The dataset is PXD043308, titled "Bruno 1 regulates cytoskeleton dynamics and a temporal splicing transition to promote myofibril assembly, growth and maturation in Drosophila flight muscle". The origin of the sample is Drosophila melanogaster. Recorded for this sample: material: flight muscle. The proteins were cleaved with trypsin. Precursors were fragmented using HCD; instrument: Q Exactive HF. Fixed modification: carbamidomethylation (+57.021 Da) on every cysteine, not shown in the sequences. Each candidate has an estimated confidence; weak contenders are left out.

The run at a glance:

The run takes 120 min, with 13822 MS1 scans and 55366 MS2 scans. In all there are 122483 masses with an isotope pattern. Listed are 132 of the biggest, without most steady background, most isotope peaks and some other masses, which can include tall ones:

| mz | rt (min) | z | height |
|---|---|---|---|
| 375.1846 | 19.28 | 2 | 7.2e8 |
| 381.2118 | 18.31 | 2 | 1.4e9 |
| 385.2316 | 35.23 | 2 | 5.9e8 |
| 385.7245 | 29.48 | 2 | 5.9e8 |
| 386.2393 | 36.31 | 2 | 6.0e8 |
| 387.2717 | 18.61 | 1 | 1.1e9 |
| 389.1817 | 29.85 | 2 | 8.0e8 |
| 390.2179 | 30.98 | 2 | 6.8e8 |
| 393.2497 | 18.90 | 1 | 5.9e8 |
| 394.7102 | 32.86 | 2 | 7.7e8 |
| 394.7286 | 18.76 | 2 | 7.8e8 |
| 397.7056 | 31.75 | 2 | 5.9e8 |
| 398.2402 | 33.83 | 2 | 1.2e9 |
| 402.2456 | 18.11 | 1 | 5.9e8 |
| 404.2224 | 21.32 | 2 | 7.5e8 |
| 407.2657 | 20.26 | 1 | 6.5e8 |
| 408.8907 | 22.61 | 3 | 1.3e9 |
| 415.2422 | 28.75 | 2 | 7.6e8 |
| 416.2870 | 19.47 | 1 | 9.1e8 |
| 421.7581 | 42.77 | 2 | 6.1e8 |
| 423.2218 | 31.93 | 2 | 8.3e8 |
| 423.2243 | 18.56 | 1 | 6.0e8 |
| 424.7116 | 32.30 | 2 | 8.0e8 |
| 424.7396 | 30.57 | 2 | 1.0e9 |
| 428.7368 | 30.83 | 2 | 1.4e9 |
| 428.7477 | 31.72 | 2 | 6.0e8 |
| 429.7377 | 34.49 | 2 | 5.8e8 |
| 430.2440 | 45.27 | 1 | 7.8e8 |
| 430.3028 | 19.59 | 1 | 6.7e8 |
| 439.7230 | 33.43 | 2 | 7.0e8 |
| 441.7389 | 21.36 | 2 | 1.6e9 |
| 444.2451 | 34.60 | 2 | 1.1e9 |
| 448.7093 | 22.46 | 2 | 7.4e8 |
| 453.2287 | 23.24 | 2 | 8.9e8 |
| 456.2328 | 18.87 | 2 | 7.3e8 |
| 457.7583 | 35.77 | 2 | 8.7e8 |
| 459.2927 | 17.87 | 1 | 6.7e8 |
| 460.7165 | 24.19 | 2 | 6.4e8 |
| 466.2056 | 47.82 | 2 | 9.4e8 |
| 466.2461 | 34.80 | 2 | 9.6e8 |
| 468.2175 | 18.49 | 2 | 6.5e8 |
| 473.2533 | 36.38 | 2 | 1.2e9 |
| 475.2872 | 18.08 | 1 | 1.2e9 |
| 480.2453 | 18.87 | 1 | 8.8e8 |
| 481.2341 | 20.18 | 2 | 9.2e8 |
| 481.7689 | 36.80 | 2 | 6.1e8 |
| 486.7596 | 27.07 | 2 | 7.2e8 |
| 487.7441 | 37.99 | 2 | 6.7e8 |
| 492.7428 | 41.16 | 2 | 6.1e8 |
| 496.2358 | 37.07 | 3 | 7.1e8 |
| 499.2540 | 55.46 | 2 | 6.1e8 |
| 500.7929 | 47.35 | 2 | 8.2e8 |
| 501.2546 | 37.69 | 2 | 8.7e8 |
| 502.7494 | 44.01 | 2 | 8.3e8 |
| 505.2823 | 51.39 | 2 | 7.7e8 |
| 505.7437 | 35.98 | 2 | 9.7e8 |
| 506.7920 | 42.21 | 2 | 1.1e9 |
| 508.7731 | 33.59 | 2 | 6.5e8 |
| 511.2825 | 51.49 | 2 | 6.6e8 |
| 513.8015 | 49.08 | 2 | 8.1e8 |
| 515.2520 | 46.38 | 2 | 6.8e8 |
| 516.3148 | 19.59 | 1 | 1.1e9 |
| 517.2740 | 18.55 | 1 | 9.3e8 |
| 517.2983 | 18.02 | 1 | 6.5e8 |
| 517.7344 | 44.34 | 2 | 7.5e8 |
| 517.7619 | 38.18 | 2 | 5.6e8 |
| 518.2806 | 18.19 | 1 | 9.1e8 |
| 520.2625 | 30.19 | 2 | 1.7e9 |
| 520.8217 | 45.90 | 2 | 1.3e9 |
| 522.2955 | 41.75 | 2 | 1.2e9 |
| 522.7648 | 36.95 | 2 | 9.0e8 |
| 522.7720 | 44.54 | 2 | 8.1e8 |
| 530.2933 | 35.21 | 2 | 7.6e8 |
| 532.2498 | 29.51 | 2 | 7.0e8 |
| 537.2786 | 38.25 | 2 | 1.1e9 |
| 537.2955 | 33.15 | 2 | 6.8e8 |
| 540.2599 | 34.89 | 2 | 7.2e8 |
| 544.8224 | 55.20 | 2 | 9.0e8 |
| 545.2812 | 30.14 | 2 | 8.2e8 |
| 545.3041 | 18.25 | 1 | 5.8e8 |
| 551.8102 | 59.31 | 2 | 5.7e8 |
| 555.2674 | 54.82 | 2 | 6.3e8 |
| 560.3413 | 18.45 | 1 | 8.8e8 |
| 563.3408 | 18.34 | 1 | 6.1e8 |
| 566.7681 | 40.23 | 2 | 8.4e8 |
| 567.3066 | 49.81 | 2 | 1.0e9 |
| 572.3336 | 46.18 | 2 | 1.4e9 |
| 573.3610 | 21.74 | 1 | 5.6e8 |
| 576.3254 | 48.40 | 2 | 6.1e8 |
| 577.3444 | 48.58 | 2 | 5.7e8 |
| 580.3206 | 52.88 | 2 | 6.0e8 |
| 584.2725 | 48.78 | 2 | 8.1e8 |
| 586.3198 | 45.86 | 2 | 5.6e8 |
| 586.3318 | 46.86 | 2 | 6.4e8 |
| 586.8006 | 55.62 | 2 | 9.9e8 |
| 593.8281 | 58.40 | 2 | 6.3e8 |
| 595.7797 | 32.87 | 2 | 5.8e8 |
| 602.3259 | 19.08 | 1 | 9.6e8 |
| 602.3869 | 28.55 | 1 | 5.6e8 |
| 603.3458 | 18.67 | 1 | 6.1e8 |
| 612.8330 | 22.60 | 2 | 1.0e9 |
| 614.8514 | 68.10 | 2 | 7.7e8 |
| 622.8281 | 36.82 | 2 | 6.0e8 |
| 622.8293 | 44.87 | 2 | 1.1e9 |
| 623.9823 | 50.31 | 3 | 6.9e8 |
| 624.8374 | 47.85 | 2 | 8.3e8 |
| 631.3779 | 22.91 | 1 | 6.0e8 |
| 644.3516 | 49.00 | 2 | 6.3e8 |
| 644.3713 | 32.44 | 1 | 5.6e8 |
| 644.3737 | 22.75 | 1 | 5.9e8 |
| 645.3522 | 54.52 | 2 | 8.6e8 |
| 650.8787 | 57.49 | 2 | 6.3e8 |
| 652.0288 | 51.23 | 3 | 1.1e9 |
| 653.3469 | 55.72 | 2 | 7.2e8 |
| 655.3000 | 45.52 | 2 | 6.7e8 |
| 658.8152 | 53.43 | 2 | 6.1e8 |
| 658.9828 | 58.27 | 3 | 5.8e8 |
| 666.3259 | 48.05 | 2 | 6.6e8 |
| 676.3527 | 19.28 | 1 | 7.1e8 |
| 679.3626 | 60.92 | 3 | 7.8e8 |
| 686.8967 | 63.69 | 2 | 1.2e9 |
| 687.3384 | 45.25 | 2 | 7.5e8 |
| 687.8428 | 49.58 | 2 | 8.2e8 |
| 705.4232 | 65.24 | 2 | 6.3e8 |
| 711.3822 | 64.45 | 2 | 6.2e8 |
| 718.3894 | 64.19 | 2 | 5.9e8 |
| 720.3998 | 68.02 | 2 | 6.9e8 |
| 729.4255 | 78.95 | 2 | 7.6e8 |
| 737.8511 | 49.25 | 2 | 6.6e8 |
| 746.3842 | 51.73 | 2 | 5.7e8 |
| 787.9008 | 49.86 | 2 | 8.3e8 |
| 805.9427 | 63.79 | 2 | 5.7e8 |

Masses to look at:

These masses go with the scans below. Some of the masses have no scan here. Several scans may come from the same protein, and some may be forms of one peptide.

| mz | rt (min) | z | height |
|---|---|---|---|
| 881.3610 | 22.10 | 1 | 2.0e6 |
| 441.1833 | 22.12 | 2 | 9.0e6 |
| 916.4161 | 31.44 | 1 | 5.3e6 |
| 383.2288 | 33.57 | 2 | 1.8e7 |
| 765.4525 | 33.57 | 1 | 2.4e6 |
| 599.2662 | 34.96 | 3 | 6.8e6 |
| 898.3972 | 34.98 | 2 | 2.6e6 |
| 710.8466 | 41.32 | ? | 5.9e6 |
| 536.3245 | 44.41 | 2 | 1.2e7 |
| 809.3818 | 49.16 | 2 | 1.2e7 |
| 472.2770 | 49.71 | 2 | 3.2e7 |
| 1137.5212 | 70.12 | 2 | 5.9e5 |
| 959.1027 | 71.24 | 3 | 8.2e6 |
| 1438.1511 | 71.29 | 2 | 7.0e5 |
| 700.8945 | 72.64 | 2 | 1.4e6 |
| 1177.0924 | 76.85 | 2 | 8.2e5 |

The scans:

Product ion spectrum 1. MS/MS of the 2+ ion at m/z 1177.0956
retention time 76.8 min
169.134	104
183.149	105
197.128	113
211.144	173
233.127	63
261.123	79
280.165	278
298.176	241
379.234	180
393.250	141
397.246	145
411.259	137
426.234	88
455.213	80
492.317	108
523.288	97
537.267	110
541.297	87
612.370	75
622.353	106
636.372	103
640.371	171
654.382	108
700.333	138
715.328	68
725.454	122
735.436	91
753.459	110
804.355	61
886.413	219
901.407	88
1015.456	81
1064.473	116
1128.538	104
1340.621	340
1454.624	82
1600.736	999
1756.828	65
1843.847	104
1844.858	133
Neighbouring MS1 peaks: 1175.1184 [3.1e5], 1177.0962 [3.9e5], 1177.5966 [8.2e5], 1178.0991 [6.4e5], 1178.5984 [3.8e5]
Ranked matches: {"IPVTVSGVPYPDLEWYFQDK": 0.99}
Protein: Protein Obscurin (Obsc, A8DYP0)
Assigned peaks:
169.134	104 internal PV-CO
183.149	105 a2
197.128	113 internal PV
211.144	173 b2
233.127	63 internal PY-CO
261.123	79 internal PY
280.165	278 internal PVT-H2O
298.176	241 internal PVT
379.234	180 none
393.250	141 b4-H2O
397.246	145 internal PVTV
411.259	137 b4
426.234	88 none
455.213	80 internal PDLE
492.317	108 b5-H2O
523.288	97 none
537.267	110 y4
541.297	87 internal PVTVSG
612.370	75 none
622.353	106 none
636.372	103 b7-H2O
640.371	171 none
654.382	108 b7
700.333	138 y5
715.328	68 internal PYPDLE
725.454	122 a8
735.436	91 b8-H2O
753.459	110 b8
804.355	61 internal PDLEWY
886.413	219 y6
901.407	88 none
1015.456	81 y7
1064.473	116 none
1128.538	104 y8
1340.621	340 y10
1454.624	82 none
1600.736	999 y12
1756.828	65 y14
1843.847	104 y15
1844.858	133 y15 13C

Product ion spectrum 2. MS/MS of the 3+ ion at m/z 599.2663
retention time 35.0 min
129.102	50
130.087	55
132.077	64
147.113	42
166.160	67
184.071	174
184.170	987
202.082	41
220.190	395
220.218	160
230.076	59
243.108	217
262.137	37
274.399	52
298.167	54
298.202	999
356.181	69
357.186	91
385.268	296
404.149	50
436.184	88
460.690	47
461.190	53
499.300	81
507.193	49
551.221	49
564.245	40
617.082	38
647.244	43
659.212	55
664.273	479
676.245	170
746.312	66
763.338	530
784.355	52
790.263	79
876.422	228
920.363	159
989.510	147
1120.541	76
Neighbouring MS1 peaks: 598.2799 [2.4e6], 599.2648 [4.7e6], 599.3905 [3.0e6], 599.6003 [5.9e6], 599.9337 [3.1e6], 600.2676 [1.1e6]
Ranked matches: {"NDGDHHMLIVNNCEK": 0.99}
Protein: Protein Obscurin (Obsc, A8DYP0)
Assigned peaks:
129.102	50 y1-H2O
130.087	55 y1-NH3
132.077	64 none
147.113	42 y1
166.160	67 none
184.071	174 none
184.170	987 none
202.082	41 a2
220.190	395 none
220.218	160 none
230.076	59 b2
243.108	217 none
262.137	37 none
274.399	52 none
298.167	54 none
298.202	999 none
356.181	69 none
357.186	91 none
385.268	296 none
404.149	50 b7++
436.184	88 y3
460.690	47 b8++
461.190	53 b8++ 13C
499.300	81 none
507.193	49 none
551.221	49 none
564.245	40 none
617.082	38 none
647.244	43 y5-NH3
659.212	55 b6-NH3
664.273	479 y5
676.245	170 b6
746.312	66 y6-NH3
763.338	530 y6
784.355	52 none
790.263	79 b7-NH3
876.422	228 y7
920.363	159 b8
989.510	147 y8
1120.541	76 y9

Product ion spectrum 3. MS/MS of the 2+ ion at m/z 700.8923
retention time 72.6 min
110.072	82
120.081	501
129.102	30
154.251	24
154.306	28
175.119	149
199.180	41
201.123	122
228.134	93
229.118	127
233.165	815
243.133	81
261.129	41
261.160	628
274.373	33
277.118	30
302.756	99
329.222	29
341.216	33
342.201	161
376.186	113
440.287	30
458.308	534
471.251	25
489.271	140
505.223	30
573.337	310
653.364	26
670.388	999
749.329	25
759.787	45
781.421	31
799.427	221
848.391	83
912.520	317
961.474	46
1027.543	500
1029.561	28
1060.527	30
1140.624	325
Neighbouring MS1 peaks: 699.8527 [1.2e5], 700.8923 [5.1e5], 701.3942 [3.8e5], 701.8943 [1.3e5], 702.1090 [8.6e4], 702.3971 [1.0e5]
Ranked matches: {"FLIDIEPN(deam)GLLR": 0.99}
Protein: Protein Obscurin (Obsc, A8DYP0)
Assigned peaks:
110.072	82 none
120.081	501 Imm-F
129.102	30 none
154.251	24 none
154.306	28 none
175.119	149 y1
199.180	41 none
201.123	122 internal ID-CO
228.134	93 none
229.118	127 internal ID
233.165	815 a2
243.133	81 internal IE
261.129	41 none
261.160	628 b2
274.373	33 none
277.118	30 none
302.756	99 none
329.222	29 none
341.216	33 none
342.201	161 internal LID
376.186	113 none
440.287	30 none
458.308	534 y4
471.251	25 none
489.271	140 b4
505.223	30 none
573.337	310 y5
653.364	26 y6-NH3
670.388	999 y6
749.329	25 none
759.787	45 none
781.421	31 y7-H2O
799.427	221 y7
848.391	83 none
912.520	317 y8
961.474	46 none
1027.543	500 y9
1029.561	28 none
1060.527	30 none
1140.624	325 y10

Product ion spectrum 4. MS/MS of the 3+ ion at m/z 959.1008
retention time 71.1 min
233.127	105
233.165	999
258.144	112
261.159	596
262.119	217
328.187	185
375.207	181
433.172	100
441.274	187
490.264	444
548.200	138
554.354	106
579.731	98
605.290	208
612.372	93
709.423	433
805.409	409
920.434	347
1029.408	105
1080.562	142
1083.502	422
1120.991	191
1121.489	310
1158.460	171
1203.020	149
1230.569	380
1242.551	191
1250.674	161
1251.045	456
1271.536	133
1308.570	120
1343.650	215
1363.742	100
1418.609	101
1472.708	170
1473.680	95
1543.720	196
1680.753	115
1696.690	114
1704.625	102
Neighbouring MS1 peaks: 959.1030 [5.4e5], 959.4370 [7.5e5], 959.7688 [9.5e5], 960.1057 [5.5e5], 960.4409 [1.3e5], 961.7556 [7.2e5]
Ranked matches: {"IFNPYGDDICHAELFYDSLDSQQK": 0.99}
Protein: Protein Obscurin (Obsc, A8DYP0)
Assigned peaks:
233.127	105 none
233.165	999 a2
258.144	112 y2-NH3
261.159	596 b2
262.119	217 internal FN
328.187	185 none
375.207	181 b3
433.172	100 internal PYGD
441.274	187 none
490.264	444 y4
548.200	138 internal PYGDD
554.354	106 none
579.731	98 none
605.290	208 y5
612.372	93 none
709.423	433 none
805.409	409 y7
920.434	347 y8
1029.408	105 none
1080.562	142 none
1083.502	422 y9
1120.991	191 y19++
1121.489	310 y19++ 13C
1158.460	171 none
1203.020	149 none
1230.569	380 y10
1242.551	191 y21-NH3++
1250.674	161 none
1251.045	456 y21++
1271.536	133 none
1308.570	120 none
1343.650	215 y11
1363.742	100 none
1418.609	101 none
1472.708	170 y12
1473.680	95 none
1543.720	196 y13
1680.753	115 none
1696.690	114 none
1704.625	102 none

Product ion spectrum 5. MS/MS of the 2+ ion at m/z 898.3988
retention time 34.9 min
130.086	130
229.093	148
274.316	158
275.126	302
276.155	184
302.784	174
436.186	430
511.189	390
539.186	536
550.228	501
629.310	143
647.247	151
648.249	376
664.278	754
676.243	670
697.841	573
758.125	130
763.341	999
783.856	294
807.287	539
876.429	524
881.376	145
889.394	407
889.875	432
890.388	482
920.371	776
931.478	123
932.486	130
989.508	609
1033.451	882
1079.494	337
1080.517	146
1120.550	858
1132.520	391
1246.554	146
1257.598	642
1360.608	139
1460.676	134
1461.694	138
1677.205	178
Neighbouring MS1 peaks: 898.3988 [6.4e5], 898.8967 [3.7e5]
Same neutral mass as scan 2, at another charge and at about the same time. Shared peaks include that scan's b6, b8, y3, y5, y6, y7, y8 and y9.
Ranked matches: {"NDGDHHMLIVNNCEK": 0.99}
Protein: Protein Obscurin (Obsc, A8DYP0)
Assigned peaks:
130.086	130 y1-NH3
229.093	148 internal NN
274.316	158 none
275.126	302 internal HH
276.155	184 y2
302.784	174 none
436.186	430 y3
511.189	390 a5
539.186	536 b5
550.228	501 y4
629.310	143 y10++
647.247	151 y5-NH3
648.249	376 a6
664.278	754 y5
676.243	670 b6
697.841	573 y11++
758.125	130 none
763.341	999 y6
783.856	294 y13++
807.287	539 b7
876.429	524 y7
881.376	145 none
889.394	407 precursor-H2O++
889.875	432 precursor-NH3++
890.388	482 none
920.371	776 b8
931.478	123 none
932.486	130 none
989.508	609 y8
1033.451	882 b9
1079.494	337 none
1080.517	146 none
1120.550	858 y9
1132.520	391 b10
1246.554	146 b11
1257.598	642 y10
1360.608	139 b12
1460.676	134 none
1461.694	138 none
1677.205	178 none

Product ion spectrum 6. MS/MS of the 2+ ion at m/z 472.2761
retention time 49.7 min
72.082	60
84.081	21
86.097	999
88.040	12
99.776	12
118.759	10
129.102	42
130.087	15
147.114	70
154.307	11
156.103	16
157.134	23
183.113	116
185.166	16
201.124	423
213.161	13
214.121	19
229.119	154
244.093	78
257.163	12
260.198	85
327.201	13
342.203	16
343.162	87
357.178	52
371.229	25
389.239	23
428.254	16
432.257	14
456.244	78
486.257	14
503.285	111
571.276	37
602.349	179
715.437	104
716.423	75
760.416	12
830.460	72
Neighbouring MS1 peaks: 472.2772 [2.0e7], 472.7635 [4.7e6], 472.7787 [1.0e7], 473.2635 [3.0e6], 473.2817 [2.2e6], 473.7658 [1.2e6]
Ranked matches: {"LDIVNEIK": 0.99}
Protein: Protein Obscurin (Obsc, A8DYP0)
Assigned peaks:
72.082	60 Imm-V
84.081	21 Imm-K-NH3
86.097	999 Imm-L/I
88.040	12 Imm-D
99.776	12 none
118.759	10 none
129.102	42 y1-H2O
130.087	15 y1-NH3
147.114	70 y1
154.307	11 none
156.103	16 none
157.134	23 none
183.113	116 none
185.166	16 internal IV-CO
201.124	423 a2
213.161	13 internal IV
214.121	19 internal VN
229.119	154 b2
244.093	78 internal NE
257.163	12 none
260.198	85 y2
327.201	13 internal IVN
342.203	16 b3
343.162	87 internal VNE
357.178	52 internal NEI
371.229	25 y3-H2O
389.239	23 y3
428.254	16 none
432.257	14 none
456.244	78 internal IVNE
486.257	14 y4-NH3
503.285	111 y4
571.276	37 none
602.349	179 y5
715.437	104 y6
716.423	75 none
760.416	12 none
830.460	72 y7

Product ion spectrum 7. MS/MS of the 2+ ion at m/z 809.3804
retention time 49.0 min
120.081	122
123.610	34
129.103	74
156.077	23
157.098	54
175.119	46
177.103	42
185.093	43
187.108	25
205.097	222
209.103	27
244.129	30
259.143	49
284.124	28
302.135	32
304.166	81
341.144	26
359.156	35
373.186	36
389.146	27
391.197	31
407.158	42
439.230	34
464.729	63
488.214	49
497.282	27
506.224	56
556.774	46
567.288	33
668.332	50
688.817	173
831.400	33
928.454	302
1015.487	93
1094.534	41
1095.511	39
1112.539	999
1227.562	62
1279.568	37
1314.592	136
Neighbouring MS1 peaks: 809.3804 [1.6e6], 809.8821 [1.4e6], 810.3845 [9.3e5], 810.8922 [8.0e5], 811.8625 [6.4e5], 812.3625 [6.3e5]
Ranked matches: {"FGVSDPSPYTQTYR": 0.99}
Protein: Protein Obscurin (Obsc, A8DYP0)
Assigned peaks:
120.081	122 Imm-F
123.610	34 none
129.103	74 internal GV-CO
156.077	23 none
157.098	54 internal GV
175.119	46 y1
177.103	42 a2
185.093	43 internal PS
187.108	25 internal VS
205.097	222 b2
209.103	27 none
244.129	30 internal GVS
259.143	49 none
284.124	28 internal VSD-H2O
302.135	32 internal VSD
304.166	81 b3
341.144	26 none
359.156	35 internal GVSD
373.186	36 b4-H2O
389.146	27 none
391.197	31 b4
407.158	42 none
439.230	34 y3
464.729	63 y7++
488.214	49 b5-H2O
497.282	27 none
506.224	56 b5
556.774	46 y9++
567.288	33 y4
668.332	50 y5
688.817	173 none
831.400	33 y6
928.454	302 y7
1015.487	93 y8
1094.534	41 y9-H2O
1095.511	39 y9-NH3
1112.539	999 y9
1227.562	62 y10
1279.568	37 none
1314.592	136 y11

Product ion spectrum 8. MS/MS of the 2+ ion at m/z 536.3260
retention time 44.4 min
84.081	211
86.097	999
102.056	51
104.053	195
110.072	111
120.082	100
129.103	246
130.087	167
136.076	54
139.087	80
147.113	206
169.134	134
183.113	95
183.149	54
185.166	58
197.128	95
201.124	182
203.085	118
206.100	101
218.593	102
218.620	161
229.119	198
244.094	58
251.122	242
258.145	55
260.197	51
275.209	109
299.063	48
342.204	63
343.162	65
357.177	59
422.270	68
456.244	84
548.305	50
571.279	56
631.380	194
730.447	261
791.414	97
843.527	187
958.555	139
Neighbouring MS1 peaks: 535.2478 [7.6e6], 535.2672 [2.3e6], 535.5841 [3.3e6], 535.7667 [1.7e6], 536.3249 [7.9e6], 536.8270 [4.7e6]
Against scan 6, this peptide measures about 128.10 Da heavier. Recurring here: scan 6's b2, b3 and y1. Shifted by that mass: scan 6's y4 to 631.380 (y5 here), y5 to 730.447 (y6 here), y6 to 843.527 (y7 here), y7 to 958.555 (y8 here).
Ranked matches: {"LDIVNEIKK": 0.99}
Protein: Protein Obscurin (Obsc, A8DYP0)
Assigned peaks:
84.081	211 Imm-K-NH3
86.097	999 Imm-L/I
102.056	51 Imm-E
104.053	195 none
110.072	111 none
120.082	100 none
129.103	246 y1-H2O
130.087	167 y1-NH3
136.076	54 none
139.087	80 none
147.113	206 y1
169.134	134 none
183.113	95 none
183.149	54 none
185.166	58 none
197.128	95 none
201.124	182 a2
203.085	118 none
206.100	101 none
218.593	102 none
218.620	161 none
229.119	198 b2
244.094	58 internal NE
251.122	242 none
258.145	55 none
260.197	51 none
275.209	109 y2
299.063	48 none
342.204	63 b3
343.162	65 internal VNE
357.177	59 internal NEI
422.270	68 y7++
456.244	84 internal IVNE
548.305	50 none
571.279	56 none
631.380	194 y5
730.447	261 y6
791.414	97 none
843.527	187 y7
958.555	139 y8

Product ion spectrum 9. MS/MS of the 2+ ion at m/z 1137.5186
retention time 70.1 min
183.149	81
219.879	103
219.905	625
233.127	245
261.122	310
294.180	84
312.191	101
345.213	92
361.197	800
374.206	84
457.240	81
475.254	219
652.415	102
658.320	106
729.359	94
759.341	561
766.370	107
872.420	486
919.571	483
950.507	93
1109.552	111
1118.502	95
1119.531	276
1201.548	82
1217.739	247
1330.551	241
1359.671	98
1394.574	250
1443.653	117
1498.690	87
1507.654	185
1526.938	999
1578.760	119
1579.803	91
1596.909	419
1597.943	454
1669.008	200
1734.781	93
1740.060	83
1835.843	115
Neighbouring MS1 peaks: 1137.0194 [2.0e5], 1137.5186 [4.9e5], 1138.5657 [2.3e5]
Ranked matches: {"YPITYQIEM(ox)MDLPEGDWR selected as M+1": 0.90, "YPITYQIEMM(ox)DLPEGDWR selected as M+1": 0.10}
Protein: Protein Obscurin (Obsc, A8DYP0)
Assigned peaks for the leading candidate:
183.149	81 none
219.879	103 none
219.905	625 none
233.127	245 a2
261.122	310 b2
294.180	84 internal PIT-H2O
312.191	101 internal PIT
345.213	92 none
361.197	800 y2
374.206	84 b3
457.240	81 b4-H2O
475.254	219 b4
652.415	102 none
658.320	106 none
729.359	94 none
759.341	561 y6
766.370	107 b6
872.420	486 y7
919.571	483 none
950.507	93 none
1109.552	111 none
1118.502	95 y9
1119.531	276 none
1201.548	82 none
1217.739	247 none
1330.551	241 none
1359.671	98 none
1394.574	250 y11
1443.653	117 y12-CH4SO
1498.690	87 none
1507.654	185 y12
1526.938	999 none
1578.760	119 none
1579.803	91 none
1596.909	419 none
1597.943	454 none
1669.008	200 none
1734.781	93 y14-CH4SO
1740.060	83 none
1835.843	115 none

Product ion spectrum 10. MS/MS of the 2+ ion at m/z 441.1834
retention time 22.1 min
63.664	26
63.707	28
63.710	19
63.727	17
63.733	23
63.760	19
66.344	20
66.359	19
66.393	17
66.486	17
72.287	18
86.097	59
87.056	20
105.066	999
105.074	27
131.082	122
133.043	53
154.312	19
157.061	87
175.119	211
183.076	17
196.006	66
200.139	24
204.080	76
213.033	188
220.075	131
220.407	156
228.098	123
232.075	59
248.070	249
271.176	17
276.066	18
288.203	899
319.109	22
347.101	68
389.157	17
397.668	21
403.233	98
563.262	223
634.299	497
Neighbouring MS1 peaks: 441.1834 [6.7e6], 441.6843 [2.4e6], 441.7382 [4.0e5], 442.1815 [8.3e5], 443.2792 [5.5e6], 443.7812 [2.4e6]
Ranked matches: {"SCACDIR": 0.99}
Protein: Protein Obscurin (Obsc, A8DYP0)
Assigned peaks:
63.664	26 none
63.707	28 none
63.710	19 none
63.727	17 none
63.733	23 none
63.760	19 none
66.344	20 none
66.359	19 none
66.393	17 none
66.486	17 none
72.287	18 none
86.097	59 Imm-L/I
87.056	20 none
105.066	999 none
105.074	27 none
131.082	122 none
133.043	53 Imm-C(cam)
154.312	19 none
157.061	87 none
175.119	211 y1
183.076	17 none
196.006	66 none
200.139	24 none
204.080	76 internal CA-CO
213.033	188 none
220.075	131 a2
220.407	156 none
228.098	123 none
232.075	59 internal CA
248.070	249 b2
271.176	17 y2-NH3
276.066	18 internal CD
288.203	899 y2
319.109	22 b3
347.101	68 internal ACD
389.157	17 y6-NH3++
397.668	21 y6++
403.233	98 y3
563.262	223 y4
634.299	497 y5

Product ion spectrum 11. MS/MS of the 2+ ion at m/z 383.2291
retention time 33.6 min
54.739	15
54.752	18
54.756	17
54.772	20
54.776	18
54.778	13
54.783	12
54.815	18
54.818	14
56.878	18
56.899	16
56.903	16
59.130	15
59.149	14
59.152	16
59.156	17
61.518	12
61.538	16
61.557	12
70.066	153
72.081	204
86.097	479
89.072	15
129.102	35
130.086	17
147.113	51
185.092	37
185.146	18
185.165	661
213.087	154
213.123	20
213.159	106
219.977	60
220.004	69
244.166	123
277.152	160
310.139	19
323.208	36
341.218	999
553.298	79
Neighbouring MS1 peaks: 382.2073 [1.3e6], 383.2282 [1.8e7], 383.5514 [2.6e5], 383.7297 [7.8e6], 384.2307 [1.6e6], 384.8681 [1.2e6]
Ranked matches: {"LVPDPPK": 0.95}
Protein: Protein Obscurin (Obsc, A8DYP0)
Assigned peaks:
54.739	15 none
54.752	18 none
54.756	17 none
54.772	20 none
54.776	18 none
54.778	13 none
54.783	12 none
54.815	18 none
54.818	14 none
56.878	18 none
56.899	16 none
56.903	16 none
59.130	15 none
59.149	14 none
59.152	16 none
59.156	17 none
61.518	12 none
61.538	16 none
61.557	12 none
70.066	153 Imm-P
72.081	204 Imm-V
86.097	479 Imm-L/I
89.072	15 none
129.102	35 y1-H2O
130.086	17 y1-NH3
147.113	51 y1
185.092	37 internal PD-CO
185.146	18 none
185.165	661 a2
213.087	154 internal PD
213.123	20 none
213.159	106 b2
219.977	60 none
220.004	69 none
244.166	123 y2
277.152	160 y5++
310.139	19 internal PDP
323.208	36 y3-H2O
341.218	999 y3
553.298	79 y5

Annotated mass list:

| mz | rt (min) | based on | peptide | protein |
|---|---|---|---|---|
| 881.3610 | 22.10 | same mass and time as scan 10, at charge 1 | SCACDIR | Obsc |
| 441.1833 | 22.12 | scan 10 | SCACDIR | Obsc |
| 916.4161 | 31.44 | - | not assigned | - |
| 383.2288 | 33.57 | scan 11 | LVPDPPK | Obsc |
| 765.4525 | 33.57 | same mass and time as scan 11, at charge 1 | LVPDPPK | Obsc |
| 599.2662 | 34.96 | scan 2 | NDGDHHMLIVNNCEK | Obsc |
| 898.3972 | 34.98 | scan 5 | NDGDHHMLIVNNCEK | Obsc |
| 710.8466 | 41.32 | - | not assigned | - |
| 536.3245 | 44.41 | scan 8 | LDIVNEIKK | Obsc |
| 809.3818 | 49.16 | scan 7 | FGVSDPSPYTQTYR | Obsc |
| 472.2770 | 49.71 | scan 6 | LDIVNEIK | Obsc |
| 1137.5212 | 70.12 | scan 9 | YPITYQIEM(ox)MDLPEGDWR selected as M+1 (site uncertain) | Obsc |
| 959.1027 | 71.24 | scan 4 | IFNPYGDDICHAELFYDSLDSQQK | Obsc |
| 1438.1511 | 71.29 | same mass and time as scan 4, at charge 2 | IFNPYGDDICHAELFYDSLDSQQK | Obsc |
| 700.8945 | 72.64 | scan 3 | FLIDIEPN(deam)GLLR | Obsc |
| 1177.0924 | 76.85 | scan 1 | IPVTVSGVPYPDLEWYFQDK | Obsc |

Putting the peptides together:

- Scans 1, 2, 3, 4, 5, 6, 7, 8, 9, 10 and 11: 10 peptides of Protein Obscurin (Obsc, A8DYP0). These scans cover residues 2634-2653, 2665-2679, 2702-2710, 2763-2774, 2792-2815, 2864-2881, 2889-2895, 2913-2926 and 2929-2935 of its 4218 residues.